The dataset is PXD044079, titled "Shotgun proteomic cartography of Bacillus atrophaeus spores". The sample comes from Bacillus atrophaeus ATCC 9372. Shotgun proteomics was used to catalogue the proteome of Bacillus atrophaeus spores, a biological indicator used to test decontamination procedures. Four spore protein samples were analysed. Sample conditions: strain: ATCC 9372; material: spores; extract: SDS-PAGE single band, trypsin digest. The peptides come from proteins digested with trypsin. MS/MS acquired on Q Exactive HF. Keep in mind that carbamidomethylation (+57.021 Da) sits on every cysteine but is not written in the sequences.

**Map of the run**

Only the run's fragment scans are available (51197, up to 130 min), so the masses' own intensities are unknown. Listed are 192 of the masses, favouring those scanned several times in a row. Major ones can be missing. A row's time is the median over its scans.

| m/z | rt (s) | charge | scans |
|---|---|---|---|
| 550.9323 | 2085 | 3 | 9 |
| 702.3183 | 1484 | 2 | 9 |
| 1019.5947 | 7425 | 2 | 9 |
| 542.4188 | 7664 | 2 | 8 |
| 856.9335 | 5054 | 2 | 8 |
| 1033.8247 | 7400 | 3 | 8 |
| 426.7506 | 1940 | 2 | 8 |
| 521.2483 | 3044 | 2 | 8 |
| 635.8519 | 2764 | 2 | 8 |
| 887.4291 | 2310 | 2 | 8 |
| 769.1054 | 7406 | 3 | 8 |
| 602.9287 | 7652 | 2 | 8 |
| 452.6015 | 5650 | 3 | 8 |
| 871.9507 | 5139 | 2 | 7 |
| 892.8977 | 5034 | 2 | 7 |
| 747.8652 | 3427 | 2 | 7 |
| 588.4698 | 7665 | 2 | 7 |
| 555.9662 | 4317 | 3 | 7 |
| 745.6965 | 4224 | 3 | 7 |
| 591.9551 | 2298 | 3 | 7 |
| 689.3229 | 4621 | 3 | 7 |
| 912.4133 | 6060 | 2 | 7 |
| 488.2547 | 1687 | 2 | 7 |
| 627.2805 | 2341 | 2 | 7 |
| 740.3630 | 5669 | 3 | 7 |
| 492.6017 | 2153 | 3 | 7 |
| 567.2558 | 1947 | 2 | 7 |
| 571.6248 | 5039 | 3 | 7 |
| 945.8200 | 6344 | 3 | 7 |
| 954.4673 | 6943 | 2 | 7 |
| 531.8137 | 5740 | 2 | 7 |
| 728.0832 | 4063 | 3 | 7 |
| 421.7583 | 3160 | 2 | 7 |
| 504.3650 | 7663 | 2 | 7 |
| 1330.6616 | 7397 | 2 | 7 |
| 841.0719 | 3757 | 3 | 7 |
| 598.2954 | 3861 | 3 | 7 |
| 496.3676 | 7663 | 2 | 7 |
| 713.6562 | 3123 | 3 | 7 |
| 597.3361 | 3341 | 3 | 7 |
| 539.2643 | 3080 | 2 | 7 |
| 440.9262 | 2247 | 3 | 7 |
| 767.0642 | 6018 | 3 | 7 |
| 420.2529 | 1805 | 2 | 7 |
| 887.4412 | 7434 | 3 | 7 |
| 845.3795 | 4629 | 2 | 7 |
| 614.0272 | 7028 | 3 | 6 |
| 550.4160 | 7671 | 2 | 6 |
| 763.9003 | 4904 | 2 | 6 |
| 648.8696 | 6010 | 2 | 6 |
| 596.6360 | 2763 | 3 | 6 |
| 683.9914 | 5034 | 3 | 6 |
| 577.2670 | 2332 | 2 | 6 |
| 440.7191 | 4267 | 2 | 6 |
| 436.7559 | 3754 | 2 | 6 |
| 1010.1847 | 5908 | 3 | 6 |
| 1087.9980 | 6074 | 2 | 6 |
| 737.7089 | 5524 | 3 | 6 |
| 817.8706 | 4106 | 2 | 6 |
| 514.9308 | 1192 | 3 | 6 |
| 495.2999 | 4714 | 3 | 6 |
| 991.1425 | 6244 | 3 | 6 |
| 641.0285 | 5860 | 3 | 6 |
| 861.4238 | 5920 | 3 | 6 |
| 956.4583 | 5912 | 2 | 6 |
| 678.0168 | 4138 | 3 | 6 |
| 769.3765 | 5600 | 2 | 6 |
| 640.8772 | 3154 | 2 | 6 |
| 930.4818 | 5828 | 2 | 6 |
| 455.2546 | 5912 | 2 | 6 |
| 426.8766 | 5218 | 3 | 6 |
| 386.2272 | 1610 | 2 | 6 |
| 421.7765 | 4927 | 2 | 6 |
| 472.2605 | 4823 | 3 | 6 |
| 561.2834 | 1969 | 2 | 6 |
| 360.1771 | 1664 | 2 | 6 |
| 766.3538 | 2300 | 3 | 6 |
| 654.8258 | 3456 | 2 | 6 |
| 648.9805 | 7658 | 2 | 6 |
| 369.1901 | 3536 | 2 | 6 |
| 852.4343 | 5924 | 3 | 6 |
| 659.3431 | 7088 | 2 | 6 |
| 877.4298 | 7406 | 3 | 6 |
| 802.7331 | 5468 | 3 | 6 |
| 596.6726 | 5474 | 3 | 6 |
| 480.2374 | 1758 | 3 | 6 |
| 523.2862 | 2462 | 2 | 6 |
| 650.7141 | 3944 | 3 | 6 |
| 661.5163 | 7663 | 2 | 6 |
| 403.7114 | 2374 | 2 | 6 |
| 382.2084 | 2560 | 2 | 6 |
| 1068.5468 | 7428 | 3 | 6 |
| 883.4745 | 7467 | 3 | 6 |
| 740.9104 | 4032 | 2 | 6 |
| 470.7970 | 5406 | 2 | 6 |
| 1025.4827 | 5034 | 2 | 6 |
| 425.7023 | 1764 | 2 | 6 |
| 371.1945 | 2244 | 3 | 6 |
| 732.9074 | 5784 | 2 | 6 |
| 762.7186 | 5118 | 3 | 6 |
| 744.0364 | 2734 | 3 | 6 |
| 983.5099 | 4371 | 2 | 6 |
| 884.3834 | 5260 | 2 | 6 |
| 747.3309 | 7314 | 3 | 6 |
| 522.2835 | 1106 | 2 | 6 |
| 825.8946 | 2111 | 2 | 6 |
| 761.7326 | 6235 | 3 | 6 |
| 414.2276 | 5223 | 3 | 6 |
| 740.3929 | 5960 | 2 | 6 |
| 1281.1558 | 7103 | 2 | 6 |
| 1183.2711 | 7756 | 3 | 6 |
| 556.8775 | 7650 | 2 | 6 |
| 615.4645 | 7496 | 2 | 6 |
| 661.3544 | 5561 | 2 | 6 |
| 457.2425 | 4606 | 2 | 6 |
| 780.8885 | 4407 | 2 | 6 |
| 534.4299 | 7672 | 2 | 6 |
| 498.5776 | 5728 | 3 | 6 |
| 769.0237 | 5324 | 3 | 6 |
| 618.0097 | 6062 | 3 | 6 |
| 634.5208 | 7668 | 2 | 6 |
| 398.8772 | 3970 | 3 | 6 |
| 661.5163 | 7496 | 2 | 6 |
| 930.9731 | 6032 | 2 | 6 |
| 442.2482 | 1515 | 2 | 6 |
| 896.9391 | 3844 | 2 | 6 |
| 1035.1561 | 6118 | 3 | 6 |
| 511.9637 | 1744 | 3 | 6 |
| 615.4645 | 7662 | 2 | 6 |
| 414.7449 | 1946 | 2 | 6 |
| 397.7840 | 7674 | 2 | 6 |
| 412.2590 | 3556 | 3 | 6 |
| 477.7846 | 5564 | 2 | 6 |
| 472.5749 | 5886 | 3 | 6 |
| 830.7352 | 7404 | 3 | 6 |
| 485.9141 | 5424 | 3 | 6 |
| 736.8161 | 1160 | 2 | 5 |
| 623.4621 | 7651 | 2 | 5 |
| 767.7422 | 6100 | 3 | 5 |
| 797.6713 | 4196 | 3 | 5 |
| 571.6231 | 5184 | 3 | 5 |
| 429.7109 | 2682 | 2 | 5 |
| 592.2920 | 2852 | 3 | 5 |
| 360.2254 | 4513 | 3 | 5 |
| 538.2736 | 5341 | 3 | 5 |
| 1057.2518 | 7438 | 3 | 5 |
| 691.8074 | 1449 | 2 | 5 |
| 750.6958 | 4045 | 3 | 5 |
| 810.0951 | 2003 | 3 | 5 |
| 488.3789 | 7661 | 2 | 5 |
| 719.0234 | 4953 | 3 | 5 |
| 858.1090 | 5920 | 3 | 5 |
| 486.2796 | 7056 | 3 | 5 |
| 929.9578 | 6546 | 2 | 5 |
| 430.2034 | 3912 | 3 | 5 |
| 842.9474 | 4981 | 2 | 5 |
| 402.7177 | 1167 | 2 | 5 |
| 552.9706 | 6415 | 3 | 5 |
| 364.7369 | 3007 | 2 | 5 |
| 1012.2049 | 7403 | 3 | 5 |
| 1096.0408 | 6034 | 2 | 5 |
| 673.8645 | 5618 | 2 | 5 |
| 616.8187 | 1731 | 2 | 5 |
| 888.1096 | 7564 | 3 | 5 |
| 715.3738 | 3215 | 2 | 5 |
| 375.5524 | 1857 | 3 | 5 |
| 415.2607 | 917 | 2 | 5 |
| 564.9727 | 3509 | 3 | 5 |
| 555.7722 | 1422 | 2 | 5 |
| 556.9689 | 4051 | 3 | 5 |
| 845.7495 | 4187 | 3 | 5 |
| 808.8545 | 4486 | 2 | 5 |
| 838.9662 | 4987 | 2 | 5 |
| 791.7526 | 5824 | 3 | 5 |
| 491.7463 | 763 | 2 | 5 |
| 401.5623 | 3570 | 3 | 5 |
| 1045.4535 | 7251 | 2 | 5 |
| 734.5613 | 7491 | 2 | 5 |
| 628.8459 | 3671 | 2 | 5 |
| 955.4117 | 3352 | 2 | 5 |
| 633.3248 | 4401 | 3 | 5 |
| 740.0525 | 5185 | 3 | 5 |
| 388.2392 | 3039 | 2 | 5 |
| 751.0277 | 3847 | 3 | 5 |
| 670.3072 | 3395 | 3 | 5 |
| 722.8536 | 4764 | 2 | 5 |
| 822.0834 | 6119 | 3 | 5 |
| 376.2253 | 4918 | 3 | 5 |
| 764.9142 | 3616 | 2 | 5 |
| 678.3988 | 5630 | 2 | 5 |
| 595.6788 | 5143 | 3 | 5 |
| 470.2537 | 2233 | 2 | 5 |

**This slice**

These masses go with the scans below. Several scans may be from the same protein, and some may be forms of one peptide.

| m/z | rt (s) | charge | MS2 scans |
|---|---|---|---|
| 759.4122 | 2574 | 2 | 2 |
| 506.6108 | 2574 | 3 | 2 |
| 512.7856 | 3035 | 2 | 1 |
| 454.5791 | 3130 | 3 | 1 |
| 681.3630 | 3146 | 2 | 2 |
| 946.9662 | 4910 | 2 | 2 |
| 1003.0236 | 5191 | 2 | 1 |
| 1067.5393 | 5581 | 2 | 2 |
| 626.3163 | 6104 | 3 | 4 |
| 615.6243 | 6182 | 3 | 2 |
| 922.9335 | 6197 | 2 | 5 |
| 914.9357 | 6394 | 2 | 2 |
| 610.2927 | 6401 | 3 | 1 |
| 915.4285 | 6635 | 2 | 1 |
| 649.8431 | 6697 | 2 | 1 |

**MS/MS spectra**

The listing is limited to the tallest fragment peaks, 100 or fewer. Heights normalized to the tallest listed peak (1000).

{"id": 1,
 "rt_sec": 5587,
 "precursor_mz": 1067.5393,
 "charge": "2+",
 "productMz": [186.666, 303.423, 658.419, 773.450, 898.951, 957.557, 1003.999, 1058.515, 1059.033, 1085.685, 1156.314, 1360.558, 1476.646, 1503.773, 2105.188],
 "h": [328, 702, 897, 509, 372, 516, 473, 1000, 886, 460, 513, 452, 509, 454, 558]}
Peptide: ALTETDGDMDKAIDLLREK (confidence 90%)
Fragment assignments:
658.42  y5
773.45  y6
957.56  y8
1058.52  precursor-H2O(2+)
1059.03  precursor-NH3(2+)
1476.65  b14
1503.77  y13

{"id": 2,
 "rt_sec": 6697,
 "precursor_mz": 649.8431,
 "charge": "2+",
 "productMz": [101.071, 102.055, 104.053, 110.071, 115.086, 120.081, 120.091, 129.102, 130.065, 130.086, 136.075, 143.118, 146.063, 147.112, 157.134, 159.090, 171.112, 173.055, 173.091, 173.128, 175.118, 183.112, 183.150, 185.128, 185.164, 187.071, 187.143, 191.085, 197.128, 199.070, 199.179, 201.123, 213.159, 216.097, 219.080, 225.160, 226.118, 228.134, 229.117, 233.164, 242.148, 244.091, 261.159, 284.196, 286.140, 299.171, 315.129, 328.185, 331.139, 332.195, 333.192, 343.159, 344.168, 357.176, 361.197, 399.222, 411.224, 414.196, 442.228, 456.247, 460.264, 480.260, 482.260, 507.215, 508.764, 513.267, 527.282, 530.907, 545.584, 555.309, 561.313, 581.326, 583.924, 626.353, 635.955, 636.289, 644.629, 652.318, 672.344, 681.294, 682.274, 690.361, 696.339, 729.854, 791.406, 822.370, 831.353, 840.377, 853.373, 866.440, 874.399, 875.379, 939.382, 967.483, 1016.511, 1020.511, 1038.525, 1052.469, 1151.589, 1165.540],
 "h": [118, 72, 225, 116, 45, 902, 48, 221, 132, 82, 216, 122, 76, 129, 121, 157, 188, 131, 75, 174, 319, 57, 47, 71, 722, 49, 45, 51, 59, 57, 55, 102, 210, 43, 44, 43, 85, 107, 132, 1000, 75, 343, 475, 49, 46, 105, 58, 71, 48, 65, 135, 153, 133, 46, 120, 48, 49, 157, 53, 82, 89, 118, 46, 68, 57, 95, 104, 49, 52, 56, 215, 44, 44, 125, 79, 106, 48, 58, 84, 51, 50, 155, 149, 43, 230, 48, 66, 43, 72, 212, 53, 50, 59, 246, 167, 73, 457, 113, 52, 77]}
Peptide: FLATGLSEFWK (confidence 99%)
Fragment assignments:
102.06  E immonium
120.08  F immonium
129.10  y1-H2O
130.09  y1-NH3
147.11  y1
159.09  W immonium
233.16  a2
261.16  b2
332.20  b3
333.19  y2
480.26  y3
696.34  y5
791.41  y6-H2O
866.44  y7
967.48  y8
1020.51  y9-H2O
1038.53  y9

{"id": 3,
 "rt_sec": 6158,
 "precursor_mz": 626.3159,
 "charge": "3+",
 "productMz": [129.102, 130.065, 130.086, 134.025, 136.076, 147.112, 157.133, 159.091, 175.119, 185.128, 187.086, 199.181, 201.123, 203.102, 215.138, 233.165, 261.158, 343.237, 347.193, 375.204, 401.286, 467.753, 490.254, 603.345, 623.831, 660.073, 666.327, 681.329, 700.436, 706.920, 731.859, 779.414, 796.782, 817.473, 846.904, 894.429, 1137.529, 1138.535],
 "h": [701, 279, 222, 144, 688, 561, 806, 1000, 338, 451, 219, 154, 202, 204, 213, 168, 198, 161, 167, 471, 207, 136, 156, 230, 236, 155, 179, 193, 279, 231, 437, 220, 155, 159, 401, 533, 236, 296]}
Peptide: ALTETDGDMDKAIDLLR (confidence 90%)
Fragment assignments:
157.13  a2
175.12  y1
185.13  b2
401.29  y3
623.83  y11(2+)
681.33  b13(2+)
700.44  y6
731.86  y13(2+)
846.90  y15(2+)
894.43  y16-H2O(2+)

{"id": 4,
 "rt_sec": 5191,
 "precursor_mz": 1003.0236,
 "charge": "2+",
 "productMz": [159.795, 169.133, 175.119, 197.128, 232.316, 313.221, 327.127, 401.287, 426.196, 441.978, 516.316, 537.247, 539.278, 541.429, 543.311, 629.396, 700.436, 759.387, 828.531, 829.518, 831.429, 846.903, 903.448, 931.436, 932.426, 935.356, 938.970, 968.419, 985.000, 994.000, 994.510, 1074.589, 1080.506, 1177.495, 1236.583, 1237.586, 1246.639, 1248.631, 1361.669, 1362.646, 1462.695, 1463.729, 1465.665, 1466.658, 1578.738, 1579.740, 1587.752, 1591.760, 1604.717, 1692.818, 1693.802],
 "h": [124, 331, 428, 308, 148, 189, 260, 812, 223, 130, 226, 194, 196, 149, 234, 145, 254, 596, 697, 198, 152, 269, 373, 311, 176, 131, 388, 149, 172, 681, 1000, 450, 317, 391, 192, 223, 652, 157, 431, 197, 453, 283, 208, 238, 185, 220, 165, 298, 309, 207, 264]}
Compared with scan 3, the neutral mass is about 128.11 Da heavier. Recurring here: scan 3's y1, y3, y6 and y15(2+).
Peptide: KALTETDGDMDKAIDLLR (confidence 90%)
Fragment assignments:
175.12  y1
313.22  b3
401.29  y3
516.32  y4
543.31  b5
629.40  y5
700.44  y6
759.39  b7
828.53  y7
846.90  y15(2+)
903.45  y16(2+)
931.44  b9
938.97  y17(2+)
994.00  precursor-H2O(2+)
994.51  precursor-NH3(2+)
1074.59  y9
1177.50  b11
1246.64  y11
1361.67  y12
1462.70  y13
1591.76  y14
1604.72  b15
1692.82  y15
Likely interfering peptide: NDPVINDGVIDDTVTDSSK [z=2] - b3 327.13, b4 426.20, y5 537.25, b5 539.28, y10 1080.51, y14 1465.67, y15 1578.74

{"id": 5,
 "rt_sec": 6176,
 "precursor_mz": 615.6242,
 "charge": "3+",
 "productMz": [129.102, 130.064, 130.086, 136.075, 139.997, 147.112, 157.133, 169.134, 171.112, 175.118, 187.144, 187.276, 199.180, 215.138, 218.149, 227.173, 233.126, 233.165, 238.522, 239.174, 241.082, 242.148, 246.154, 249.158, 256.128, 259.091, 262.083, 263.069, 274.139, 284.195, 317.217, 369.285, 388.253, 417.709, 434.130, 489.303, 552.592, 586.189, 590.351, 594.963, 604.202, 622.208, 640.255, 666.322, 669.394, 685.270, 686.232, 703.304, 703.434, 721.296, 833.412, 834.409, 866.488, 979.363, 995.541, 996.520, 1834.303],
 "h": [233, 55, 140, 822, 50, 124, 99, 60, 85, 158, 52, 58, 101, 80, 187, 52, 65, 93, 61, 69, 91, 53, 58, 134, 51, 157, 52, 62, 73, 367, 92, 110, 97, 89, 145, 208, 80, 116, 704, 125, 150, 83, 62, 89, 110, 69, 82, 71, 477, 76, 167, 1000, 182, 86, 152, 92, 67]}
Peptide: M(ox)DNGSTVEEYITTAVAK (confidence 99%)
Fragment assignments:
129.10  y1-H2O
130.09  y1-NH3
136.08  Y immonium
147.11  y1
171.11  AV internal
187.14  IT-CO internal
215.14  IT internal
218.15  y2
241.08  EE-H2O internal
242.15  AVA internal
256.13  TTA-H2O internal
259.09  EE internal
263.07  b2
274.14  TTA internal
317.22  y3
388.25  y4
434.13  b4
489.30  y5
590.35  y6
604.20  b6-H2O
622.21  b6
703.43  y7
866.49  y8
979.36  b9
995.54  y9

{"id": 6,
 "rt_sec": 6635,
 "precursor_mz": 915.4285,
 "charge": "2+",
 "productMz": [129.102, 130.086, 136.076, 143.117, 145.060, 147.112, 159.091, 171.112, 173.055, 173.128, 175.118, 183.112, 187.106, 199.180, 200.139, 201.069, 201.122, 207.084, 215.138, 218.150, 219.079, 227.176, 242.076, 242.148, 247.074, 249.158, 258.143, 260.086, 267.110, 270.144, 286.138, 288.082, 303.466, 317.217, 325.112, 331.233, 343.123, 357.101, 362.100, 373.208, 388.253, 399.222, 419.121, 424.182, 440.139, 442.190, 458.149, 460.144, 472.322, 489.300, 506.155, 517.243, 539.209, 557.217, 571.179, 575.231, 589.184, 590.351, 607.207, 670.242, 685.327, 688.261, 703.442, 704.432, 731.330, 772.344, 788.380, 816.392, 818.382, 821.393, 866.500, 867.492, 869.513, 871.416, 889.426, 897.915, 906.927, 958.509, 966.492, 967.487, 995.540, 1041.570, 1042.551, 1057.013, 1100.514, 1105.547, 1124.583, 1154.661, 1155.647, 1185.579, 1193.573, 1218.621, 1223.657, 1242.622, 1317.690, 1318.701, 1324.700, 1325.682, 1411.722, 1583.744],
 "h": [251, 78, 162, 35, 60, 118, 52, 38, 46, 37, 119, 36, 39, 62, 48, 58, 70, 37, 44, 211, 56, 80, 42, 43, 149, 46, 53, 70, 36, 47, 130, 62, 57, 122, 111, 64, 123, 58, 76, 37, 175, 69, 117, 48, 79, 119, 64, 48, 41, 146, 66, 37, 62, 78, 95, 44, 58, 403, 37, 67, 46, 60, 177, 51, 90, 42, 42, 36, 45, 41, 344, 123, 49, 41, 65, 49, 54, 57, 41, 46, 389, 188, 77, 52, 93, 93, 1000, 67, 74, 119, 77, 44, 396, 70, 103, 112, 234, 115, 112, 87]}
Relative to scan 5, this peptide measures about 15.01 Da lighter. Shared peaks include scan 5's y2, y3, y4, y5, y6, y7, y8 and y9. Moved by the same mass: that scan's b4 to 419.12, b6 to 607.21.
Peptide: MDN(deam)GSTVEEYITTAVAK (confidence 99%)
Fragment assignments:
129.10  y1-H2O
130.09  y1-NH3
136.08  Y immonium
143.12  AV-CO internal
145.06  GS internal
147.11  y1
171.11  AV internal
173.06  N(deam)G internal
200.14  y2-H2O
201.12  y2-NH3
215.14  IT internal
218.15  y2
219.08  a2
242.08  N(deam)GS-H2O internal
242.15  AVA internal
247.07  b2
260.09  N(deam)GS internal
288.08  DN(deam)G internal
317.22  y3
362.10  b3
373.21  TTAV internal
388.25  y4
419.12  b4
489.30  y5
506.16  b5
589.18  b6-H2O
590.35  y6
607.21  b6
688.26  b7-H2O
703.44  y7
866.50  y8
906.93  precursor-NH3(2+)
995.54  y9
1124.58  y10
1223.66  y11
1324.70  y12
1411.72  y13

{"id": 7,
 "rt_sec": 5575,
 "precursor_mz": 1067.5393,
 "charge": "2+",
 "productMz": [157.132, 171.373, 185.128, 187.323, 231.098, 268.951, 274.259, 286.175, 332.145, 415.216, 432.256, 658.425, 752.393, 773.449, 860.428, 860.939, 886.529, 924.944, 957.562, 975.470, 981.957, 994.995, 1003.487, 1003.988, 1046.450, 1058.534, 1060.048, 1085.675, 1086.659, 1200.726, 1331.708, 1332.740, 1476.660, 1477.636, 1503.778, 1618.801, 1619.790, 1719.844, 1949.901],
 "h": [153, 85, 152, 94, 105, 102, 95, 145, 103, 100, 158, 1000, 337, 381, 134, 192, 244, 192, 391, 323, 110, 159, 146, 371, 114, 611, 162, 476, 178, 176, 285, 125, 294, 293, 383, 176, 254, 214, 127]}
The same precursor as scan 1 and at about the same time. The peaks in common include that scan's b14, y5, y6, y8 and y13.
Peptide: ALTETDGDMDKAIDLLREK (confidence 99%)
Fragment assignments:
157.13  a2
185.13  b2
231.10  TE internal
286.18  b3
332.15  TET internal
415.22  b4
432.26  y3
658.43  y5
752.39  y13(2+)
773.45  y6
860.43  y15(2+)
886.53  y7
924.94  y16(2+)
957.56  y8
975.47  y17(2+)
1058.53  precursor-H2O(2+)
1085.68  y9
1476.66  b14
1503.78  y13
1618.80  y14
1719.84  y15

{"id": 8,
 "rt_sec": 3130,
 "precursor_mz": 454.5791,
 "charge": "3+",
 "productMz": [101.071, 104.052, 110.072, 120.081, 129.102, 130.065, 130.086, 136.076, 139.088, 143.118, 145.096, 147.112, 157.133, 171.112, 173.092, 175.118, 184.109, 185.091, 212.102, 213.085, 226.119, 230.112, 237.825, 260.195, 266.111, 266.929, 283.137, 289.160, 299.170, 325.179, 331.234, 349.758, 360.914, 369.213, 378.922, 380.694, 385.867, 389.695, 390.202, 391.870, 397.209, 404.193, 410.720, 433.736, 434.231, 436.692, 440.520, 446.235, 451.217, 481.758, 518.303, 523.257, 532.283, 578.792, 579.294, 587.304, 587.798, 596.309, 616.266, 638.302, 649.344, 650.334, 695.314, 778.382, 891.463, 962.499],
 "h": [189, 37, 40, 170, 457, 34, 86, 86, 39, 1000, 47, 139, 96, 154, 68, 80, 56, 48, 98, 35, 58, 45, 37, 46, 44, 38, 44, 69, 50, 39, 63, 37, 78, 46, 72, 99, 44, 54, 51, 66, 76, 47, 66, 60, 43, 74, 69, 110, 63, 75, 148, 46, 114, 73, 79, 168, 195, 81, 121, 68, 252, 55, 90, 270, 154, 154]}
Peptide: GIQTALEMTNRK (confidence 99%)
Fragment assignments:
101.07  Q immonium
104.05  M immonium
129.10  y1-H2O
130.09  y1-NH3
143.12  a2
145.10  TA-CO internal
147.11  y1
171.11  b2
173.09  TA internal
212.10  QT-H2O internal
230.11  QT internal
299.17  b3
325.18  y5(2+)
380.69  y6-H2O(2+)
389.70  y6(2+)
446.24  y7(2+)
481.76  y8(2+)
518.30  y4
532.28  y9(2+)
587.30  y10-H2O(2+)
587.80  y10-NH3(2+)
596.31  y10(2+)
649.34  y5
778.38  y6
891.46  y7
962.50  y8

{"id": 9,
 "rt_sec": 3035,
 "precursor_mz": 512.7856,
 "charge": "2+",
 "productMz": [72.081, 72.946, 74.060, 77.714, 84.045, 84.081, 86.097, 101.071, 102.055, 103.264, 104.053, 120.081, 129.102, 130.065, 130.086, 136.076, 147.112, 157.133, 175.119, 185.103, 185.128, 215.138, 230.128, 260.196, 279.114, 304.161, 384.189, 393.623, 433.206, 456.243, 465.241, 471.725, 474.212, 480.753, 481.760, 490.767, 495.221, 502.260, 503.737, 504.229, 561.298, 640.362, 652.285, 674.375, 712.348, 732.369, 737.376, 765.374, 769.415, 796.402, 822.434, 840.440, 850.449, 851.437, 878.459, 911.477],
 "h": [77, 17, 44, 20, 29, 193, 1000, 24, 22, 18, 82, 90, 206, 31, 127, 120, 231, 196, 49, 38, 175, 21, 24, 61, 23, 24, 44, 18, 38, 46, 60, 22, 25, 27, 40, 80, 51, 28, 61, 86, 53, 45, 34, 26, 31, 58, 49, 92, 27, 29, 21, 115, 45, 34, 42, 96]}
Peptide: IAAEGSTLIK plus a sodium ion in place of a proton (+21.982 Da), site not determined (confidence 90%)
Fragment assignments:
74.06  T immonium
84.08  K-NH3 immonium
86.10  L/I immonium
129.10  y1-H2O
130.09  y1-NH3
147.11  y1
157.13  a2
185.13  b2
215.14  TL internal
260.20  y2
456.24  y9(2+)
652.29  b7
737.38  a8
765.37  b8
822.43  y8-H2O
840.44  y8
878.46  b9
911.48  y9

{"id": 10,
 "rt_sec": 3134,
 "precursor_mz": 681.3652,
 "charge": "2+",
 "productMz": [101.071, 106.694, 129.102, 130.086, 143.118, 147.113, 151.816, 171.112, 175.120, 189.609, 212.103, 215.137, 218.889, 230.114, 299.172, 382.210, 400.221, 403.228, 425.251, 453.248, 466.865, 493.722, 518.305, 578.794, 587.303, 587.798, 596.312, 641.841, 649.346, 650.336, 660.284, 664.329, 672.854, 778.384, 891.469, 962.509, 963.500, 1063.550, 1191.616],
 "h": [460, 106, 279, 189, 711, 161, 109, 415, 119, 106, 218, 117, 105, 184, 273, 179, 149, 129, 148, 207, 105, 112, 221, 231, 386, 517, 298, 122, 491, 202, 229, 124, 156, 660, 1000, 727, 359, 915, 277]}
The same neutral mass as scan 8, at another charge and at about the same time. The peaks in common include that scan's b3, y1, y4, y5, y6, y7, y8 and y10(2+).
Peptide: GIQTALEMTNRK (confidence 99%)
Fragment assignments:
101.07  Q immonium
129.10  y1-H2O
130.09  y1-NH3
143.12  a2
147.11  y1
171.11  b2
212.10  QT-H2O internal
230.11  QT internal
299.17  b3
382.21  b4-H2O
400.22  b4
453.25  b5-H2O
518.31  y4
587.30  y10-H2O(2+)
587.80  y10-NH3(2+)
596.31  y10(2+)
649.35  y5
672.85  precursor-NH3(2+)
778.38  y6
891.47  y7
962.51  y8
1063.55  y9
1191.62  y10

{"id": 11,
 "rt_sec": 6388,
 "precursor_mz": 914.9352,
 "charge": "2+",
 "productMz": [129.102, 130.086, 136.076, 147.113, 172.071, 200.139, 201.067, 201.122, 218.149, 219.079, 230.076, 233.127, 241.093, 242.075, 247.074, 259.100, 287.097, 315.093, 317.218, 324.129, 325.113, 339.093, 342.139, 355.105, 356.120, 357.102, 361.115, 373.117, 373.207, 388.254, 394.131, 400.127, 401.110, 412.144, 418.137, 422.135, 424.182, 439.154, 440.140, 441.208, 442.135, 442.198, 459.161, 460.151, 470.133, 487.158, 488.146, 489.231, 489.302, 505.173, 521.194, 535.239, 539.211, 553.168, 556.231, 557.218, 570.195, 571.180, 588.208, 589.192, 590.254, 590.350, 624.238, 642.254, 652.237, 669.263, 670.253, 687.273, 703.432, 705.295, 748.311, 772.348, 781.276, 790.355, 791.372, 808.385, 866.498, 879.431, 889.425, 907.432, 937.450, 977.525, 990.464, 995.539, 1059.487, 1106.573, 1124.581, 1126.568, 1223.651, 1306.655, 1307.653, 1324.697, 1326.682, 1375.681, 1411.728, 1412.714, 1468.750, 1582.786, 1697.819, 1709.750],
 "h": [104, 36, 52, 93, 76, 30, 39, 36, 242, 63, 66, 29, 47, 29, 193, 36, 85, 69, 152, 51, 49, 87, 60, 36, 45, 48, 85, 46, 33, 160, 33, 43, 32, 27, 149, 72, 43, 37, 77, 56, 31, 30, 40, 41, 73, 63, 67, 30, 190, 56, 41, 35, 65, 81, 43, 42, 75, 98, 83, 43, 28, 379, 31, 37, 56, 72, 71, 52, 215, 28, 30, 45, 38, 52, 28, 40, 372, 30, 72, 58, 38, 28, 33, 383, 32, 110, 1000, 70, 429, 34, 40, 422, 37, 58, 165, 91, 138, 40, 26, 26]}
Relative to scan 6, the neutral mass is about 0.99 Da lighter. Shared peaks include scan 6's y6, y7, y8, y9, y10, y11, y12 and y13. Moved by the same mass: scan 6's b3 to 361.12, b4 to 418.14, b5 to 505.17.
Peptide: MDNGSTVEEYITTAVAK (confidence 99%)
Fragment assignments:
129.10  y1-H2O
130.09  y1-NH3
136.08  Y immonium
147.11  y1
172.07  NG internal
200.14  y2-H2O
201.12  y2-NH3
218.15  y2
219.08  a2
230.08  DN internal
247.07  b2
287.10  DNG internal
317.22  y3
361.12  b3
373.21  TTAV internal
388.25  y4
400.13  b4-H2O
401.11  b4-NH3
418.14  b4
487.16  b5-H2O
488.15  b5-NH3
489.30  y5
505.17  b5
535.24  EEYI internal
588.21  b6-H2O
589.19  b6-NH3
590.35  y6
687.27  b7-H2O
703.43  y7
866.50  y8
977.53  y9-H2O
995.54  y9
1106.57  y10-H2O
1124.58  y10
1223.65  y11
1324.70  y12
1411.73  y13
1468.75  y14
1582.79  y15
1697.82  y16

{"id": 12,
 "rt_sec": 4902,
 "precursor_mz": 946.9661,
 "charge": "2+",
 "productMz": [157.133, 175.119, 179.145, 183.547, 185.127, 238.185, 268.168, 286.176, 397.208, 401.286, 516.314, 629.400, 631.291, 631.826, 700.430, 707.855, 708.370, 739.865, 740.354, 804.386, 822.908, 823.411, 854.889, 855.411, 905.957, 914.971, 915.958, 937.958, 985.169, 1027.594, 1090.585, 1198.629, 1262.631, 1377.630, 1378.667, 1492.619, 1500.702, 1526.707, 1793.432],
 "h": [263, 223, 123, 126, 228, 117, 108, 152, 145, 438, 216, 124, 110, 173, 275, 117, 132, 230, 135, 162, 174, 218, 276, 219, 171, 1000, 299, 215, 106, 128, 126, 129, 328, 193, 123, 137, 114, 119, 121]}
Relative to scan 3, this peptide measures about 15.99 Da heavier. Shared peaks include scan 3's b2, y1, y3 and y6. Moved by the same mass, divided by the ion's charge: scan 3's y11(2+) to 631.83, y13(2+) to 739.87.
Peptide: ALTETDGDM(ox)DKAIDLLR (confidence 99%)
Fragment assignments:
157.13  a2
175.12  y1
185.13  b2
268.17  b3-H2O
286.18  b3
397.21  b4-H2O
401.29  y3
516.31  y4
629.40  y5
631.29  b6
631.83  y11(2+)
700.43  y6
739.87  y13(2+)
804.39  y14(2+)
914.97  precursor-CH4SO(2+)
937.96  precursor-H2O(2+)
1090.59  y9
1262.63  y11
1377.63  b13
1492.62  b14

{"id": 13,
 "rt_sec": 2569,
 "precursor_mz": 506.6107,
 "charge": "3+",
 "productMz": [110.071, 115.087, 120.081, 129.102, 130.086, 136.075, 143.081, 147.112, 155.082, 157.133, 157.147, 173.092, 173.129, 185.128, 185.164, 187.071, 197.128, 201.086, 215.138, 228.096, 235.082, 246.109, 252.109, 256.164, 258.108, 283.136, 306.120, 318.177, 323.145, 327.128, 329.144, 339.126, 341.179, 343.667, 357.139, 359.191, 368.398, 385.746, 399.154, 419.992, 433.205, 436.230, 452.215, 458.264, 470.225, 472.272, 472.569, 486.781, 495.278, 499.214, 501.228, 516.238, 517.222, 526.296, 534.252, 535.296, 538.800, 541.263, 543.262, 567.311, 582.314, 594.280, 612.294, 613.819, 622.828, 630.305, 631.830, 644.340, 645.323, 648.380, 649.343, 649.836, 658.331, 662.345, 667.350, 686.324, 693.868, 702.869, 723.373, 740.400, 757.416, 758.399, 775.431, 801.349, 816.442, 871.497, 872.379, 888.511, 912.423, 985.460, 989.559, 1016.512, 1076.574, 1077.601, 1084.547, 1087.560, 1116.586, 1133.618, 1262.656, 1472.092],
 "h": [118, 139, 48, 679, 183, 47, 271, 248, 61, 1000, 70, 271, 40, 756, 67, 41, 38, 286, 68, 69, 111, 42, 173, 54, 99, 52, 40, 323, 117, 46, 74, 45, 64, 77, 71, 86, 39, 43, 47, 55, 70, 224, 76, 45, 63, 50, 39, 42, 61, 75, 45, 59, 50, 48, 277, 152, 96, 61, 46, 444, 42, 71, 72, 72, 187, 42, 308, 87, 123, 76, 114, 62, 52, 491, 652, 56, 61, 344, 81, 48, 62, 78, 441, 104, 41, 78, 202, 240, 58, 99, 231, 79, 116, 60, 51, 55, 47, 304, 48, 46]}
Against scan 9, this peptide measures about 493.25 Da heavier. The peaks in common include scan 9's b2 and y1. Shifted by that mass, divided by the ion's charge: that scan's y9(2+) to 702.87 (y14(2+) here).
Peptide: IAAEGSTLIKTDGNK (confidence 99%)
Fragment assignments:
115.09  AA-CO internal
129.10  y1-H2O
130.09  y1-NH3
143.08  AA internal
147.11  y1
157.13  a2
173.09  AE-CO internal
185.13  b2
187.07  EG internal
197.13  TL-H2O internal
201.09  AE internal
215.14  TL internal
228.10  GST-H2O internal
246.11  GST internal
256.16  b3
258.11  AEG internal
318.18  y3
329.14  AAEG internal
359.19  GSTL internal
433.21  y4
458.26  IKTD internal
495.28  y9(2+)
516.24  y5-H2O
517.22  y5-NH3
534.25  y5
538.80  y10(2+)
567.31  y11(2+)
612.29  b7-H2O
622.83  y12-H2O(2+)
630.31  b7
631.83  y12(2+)
644.34  y6-H2O
645.32  y6-NH3
662.35  y6
667.35  y13(2+)
693.87  y14-H2O(2+)
702.87  y14(2+)
757.42  y7-H2O
758.40  y7-NH3
775.43  y7
888.51  y8
989.56  y9
1116.59  y11-NH3
1133.62  y11
1262.66  y12
Likely interfering peptide: NHAIVLADCHLEK [z=3] - b2 252.11, b3 323.15, b4 436.23, y4 526.30, b5 535.30, b6 648.38, y5 686.32, y6 801.35, y9 1084.55

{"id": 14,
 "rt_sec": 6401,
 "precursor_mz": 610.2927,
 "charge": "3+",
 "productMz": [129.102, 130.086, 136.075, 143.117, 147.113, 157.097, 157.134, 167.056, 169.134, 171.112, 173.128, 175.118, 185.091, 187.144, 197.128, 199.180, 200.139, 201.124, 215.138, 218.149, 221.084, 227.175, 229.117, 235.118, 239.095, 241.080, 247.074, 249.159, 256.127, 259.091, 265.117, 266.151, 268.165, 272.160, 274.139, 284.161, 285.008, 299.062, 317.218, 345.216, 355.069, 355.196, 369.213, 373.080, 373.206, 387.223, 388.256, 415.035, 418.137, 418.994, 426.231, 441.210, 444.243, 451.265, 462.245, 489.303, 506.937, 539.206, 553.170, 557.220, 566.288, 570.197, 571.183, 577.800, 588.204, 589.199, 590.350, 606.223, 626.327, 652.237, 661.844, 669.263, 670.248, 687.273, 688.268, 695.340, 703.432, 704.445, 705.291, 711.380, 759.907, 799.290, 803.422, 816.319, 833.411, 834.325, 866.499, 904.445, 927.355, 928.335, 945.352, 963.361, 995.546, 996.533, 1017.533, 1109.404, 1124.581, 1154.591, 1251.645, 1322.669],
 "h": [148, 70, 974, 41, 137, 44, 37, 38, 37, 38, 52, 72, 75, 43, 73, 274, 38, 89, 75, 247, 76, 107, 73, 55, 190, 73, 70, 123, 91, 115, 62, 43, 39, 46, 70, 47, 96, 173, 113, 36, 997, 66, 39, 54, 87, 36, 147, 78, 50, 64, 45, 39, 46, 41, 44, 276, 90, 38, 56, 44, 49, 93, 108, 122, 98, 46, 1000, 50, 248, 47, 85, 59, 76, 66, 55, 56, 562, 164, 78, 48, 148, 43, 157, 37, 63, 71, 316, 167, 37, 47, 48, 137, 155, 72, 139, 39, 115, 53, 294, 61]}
The same neutral mass as scan 11, at another charge and at about the same time. Recurring here: scan 11's y3, y4, y5, y6, y7, y8, y9 and y10.
Peptide: MDNGSTVEEYITTAVAK (confidence 99%)
Fragment assignments:
129.10  y1-H2O
130.09  y1-NH3
136.08  Y immonium
143.12  AV-CO internal
147.11  y1
171.11  AV internal
187.14  IT-CO internal
197.13  IT-H2O internal
200.14  y2-H2O
201.12  y2-NH3
215.14  IT internal
218.15  y2
229.12  VE internal
241.08  EE-H2O internal
247.07  b2
256.13  TTA-H2O internal
259.09  EE internal
272.16  TAV internal
274.14  TTA internal
317.22  y3
373.21  TTAV internal
387.22  ITTA internal
388.26  y4
418.14  b4
489.30  y5
588.20  b6-H2O
589.20  b6-NH3
590.35  y6
606.22  b6
687.27  b7-H2O
688.27  b7-NH3
703.43  y7
705.29  b7
816.32  b8-H2O
834.33  b8
866.50  y8
945.35  b9-H2O
963.36  b9
995.55  y9
1109.40  b10-NH3
1124.58  y10

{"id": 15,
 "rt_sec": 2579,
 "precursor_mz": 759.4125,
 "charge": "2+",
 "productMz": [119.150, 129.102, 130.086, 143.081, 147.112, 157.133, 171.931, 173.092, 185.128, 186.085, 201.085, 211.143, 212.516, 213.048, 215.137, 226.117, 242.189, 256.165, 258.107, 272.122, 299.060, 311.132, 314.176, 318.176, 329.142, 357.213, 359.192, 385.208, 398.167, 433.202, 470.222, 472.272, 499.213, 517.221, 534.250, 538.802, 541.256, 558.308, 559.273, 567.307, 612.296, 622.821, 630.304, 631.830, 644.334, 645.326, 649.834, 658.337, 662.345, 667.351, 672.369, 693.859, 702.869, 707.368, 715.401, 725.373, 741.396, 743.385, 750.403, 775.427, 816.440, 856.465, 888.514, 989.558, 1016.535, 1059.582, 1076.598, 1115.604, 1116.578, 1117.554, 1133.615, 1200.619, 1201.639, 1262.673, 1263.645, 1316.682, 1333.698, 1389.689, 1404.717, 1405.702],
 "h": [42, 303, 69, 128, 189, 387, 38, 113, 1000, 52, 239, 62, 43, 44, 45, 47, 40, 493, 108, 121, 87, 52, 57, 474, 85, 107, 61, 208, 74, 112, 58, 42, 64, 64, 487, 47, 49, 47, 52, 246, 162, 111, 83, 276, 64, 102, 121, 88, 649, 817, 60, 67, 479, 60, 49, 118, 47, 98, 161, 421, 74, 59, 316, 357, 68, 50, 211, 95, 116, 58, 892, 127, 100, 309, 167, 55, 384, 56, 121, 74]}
Same neutral mass as scan 13, at another charge and at about the same time. Shared peaks include that scan's y9, y10(2+), y11, y11(2+), y12, y12(2+), y13(2+) and y14(2+).
Peptide: IAAEGSTLIKTDGNK (confidence 99%)
Fragment assignments:
129.10  y1-H2O
130.09  y1-NH3
143.08  AA internal
147.11  y1
157.13  a2
173.09  AE-CO internal
185.13  b2
201.09  AE internal
215.14  TL internal
256.17  b3
258.11  AEG internal
272.12  AAE internal
318.18  y3
329.14  AAEG internal
357.21  a4
359.19  GSTL internal
385.21  b4
433.20  y4
517.22  y5-NH3
534.25  y5
538.80  y10(2+)
558.31  y11-H2O(2+)
567.31  y11(2+)
612.30  b7-H2O
622.82  y12-H2O(2+)
630.30  b7
631.83  y12(2+)
644.33  y6-H2O
645.33  y6-NH3
658.34  y13-H2O(2+)
662.35  y6
667.35  y13(2+)
693.86  y14-H2O(2+)
702.87  y14(2+)
715.40  a8
725.37  b8-H2O
743.39  b8
750.40  precursor-H2O(2+)
775.43  y7
856.47  b9
888.51  y8
989.56  y9
1059.58  y10-NH3
1076.60  y10
1115.60  y11-H2O
1116.58  y11-NH3
1133.62  y11
1262.67  y12
1316.68  y13-NH3
1333.70  y13
1404.72  y14

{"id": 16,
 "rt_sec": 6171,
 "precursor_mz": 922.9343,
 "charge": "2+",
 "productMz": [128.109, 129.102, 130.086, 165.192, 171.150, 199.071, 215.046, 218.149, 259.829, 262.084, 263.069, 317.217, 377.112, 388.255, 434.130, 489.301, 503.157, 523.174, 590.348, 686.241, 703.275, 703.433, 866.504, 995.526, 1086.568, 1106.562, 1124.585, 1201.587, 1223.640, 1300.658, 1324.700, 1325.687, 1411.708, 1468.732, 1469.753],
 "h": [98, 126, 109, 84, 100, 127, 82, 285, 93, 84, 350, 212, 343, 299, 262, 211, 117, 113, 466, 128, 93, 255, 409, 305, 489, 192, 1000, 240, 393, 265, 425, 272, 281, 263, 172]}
The same neutral mass as scan 5, at another charge and at about the same time. Shared peaks include that scan's y2, y3, y4, y5, y6, y7, y8 and y9.
Peptide: M(ox)DNGSTVEEYITTAVAK (confidence 99%)
Fragment assignments:
129.10  y1-H2O
130.09  y1-NH3
199.07  b2-CH4SO
218.15  y2
263.07  b2
317.22  y3
377.11  b3
388.26  y4
434.13  b4
489.30  y5
503.16  b5-H2O
590.35  y6
703.28  b7-H2O
703.43  y7
866.50  y8
995.53  y9
1106.56  y10-H2O
1124.59  y10
1223.64  y11
1324.70  y12
1411.71  y13
1468.73  y14

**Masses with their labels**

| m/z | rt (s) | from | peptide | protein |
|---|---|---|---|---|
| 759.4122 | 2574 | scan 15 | IAAEGSTLIKTDGNK | tsf |
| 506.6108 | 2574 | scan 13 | IAAEGSTLIKTDGNK | tsf |
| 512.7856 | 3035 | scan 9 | IAAEGSTLIK plus a sodium ion in place of a proton (+21.982 Da), site not determined | tsf |
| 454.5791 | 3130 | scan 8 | GIQTALEMTNRK | Component of the piezosome (Stressosome) positive regulation of sigma(B) activity in response to salt and heat stress (A0ABM5M4L6) |
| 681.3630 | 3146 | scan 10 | GIQTALEMTNRK | Component of the piezosome (Stressosome) positive regulation of sigma(B) activity in response to salt and heat stress (A0ABM5M4L6) |
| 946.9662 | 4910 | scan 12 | ALTETDGDM(ox)DKAIDLLR | tsf |
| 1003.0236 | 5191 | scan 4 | KALTETDGDMDKAIDLLR | tsf |
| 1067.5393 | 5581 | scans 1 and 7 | ALTETDGDMDKAIDLLREK | tsf |
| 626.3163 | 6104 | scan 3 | ALTETDGDMDKAIDLLR | tsf |
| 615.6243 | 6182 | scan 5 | M(ox)DNGSTVEEYITTAVAK | tsf |
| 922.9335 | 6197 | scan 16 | M(ox)DNGSTVEEYITTAVAK | tsf |
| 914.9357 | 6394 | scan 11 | MDNGSTVEEYITTAVAK | tsf |
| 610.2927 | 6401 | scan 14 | MDNGSTVEEYITTAVAK | tsf |
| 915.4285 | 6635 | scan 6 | MDN(deam)GSTVEEYITTAVAK | tsf |
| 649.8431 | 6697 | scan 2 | FLATGLSEFWK | Component of the piezosome (Stressosome) positive regulation of sigma(B) activity in response to salt and heat stress (A0ABM5M4L6) |

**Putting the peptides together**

- Scans 1, 3, 4, 5, 6, 7, 9, 11, 12, 13, 14, 15 and 16: 6 peptides of Elongation factor Ts (tsf, A0ABM5LWE4). These scans cover residues 24-43, 55-69 and 115-131 of its 293 residues.
- Scans 2, 8 and 10: 2 peptides of Component of the piezosome (Stressosome) positive regulation of sigma(B) activity in response to salt and heat stress (BATR1942_21075, A0ABM5M4L6). These scans cover residues 81-91 and 255-266 of its 272 residues.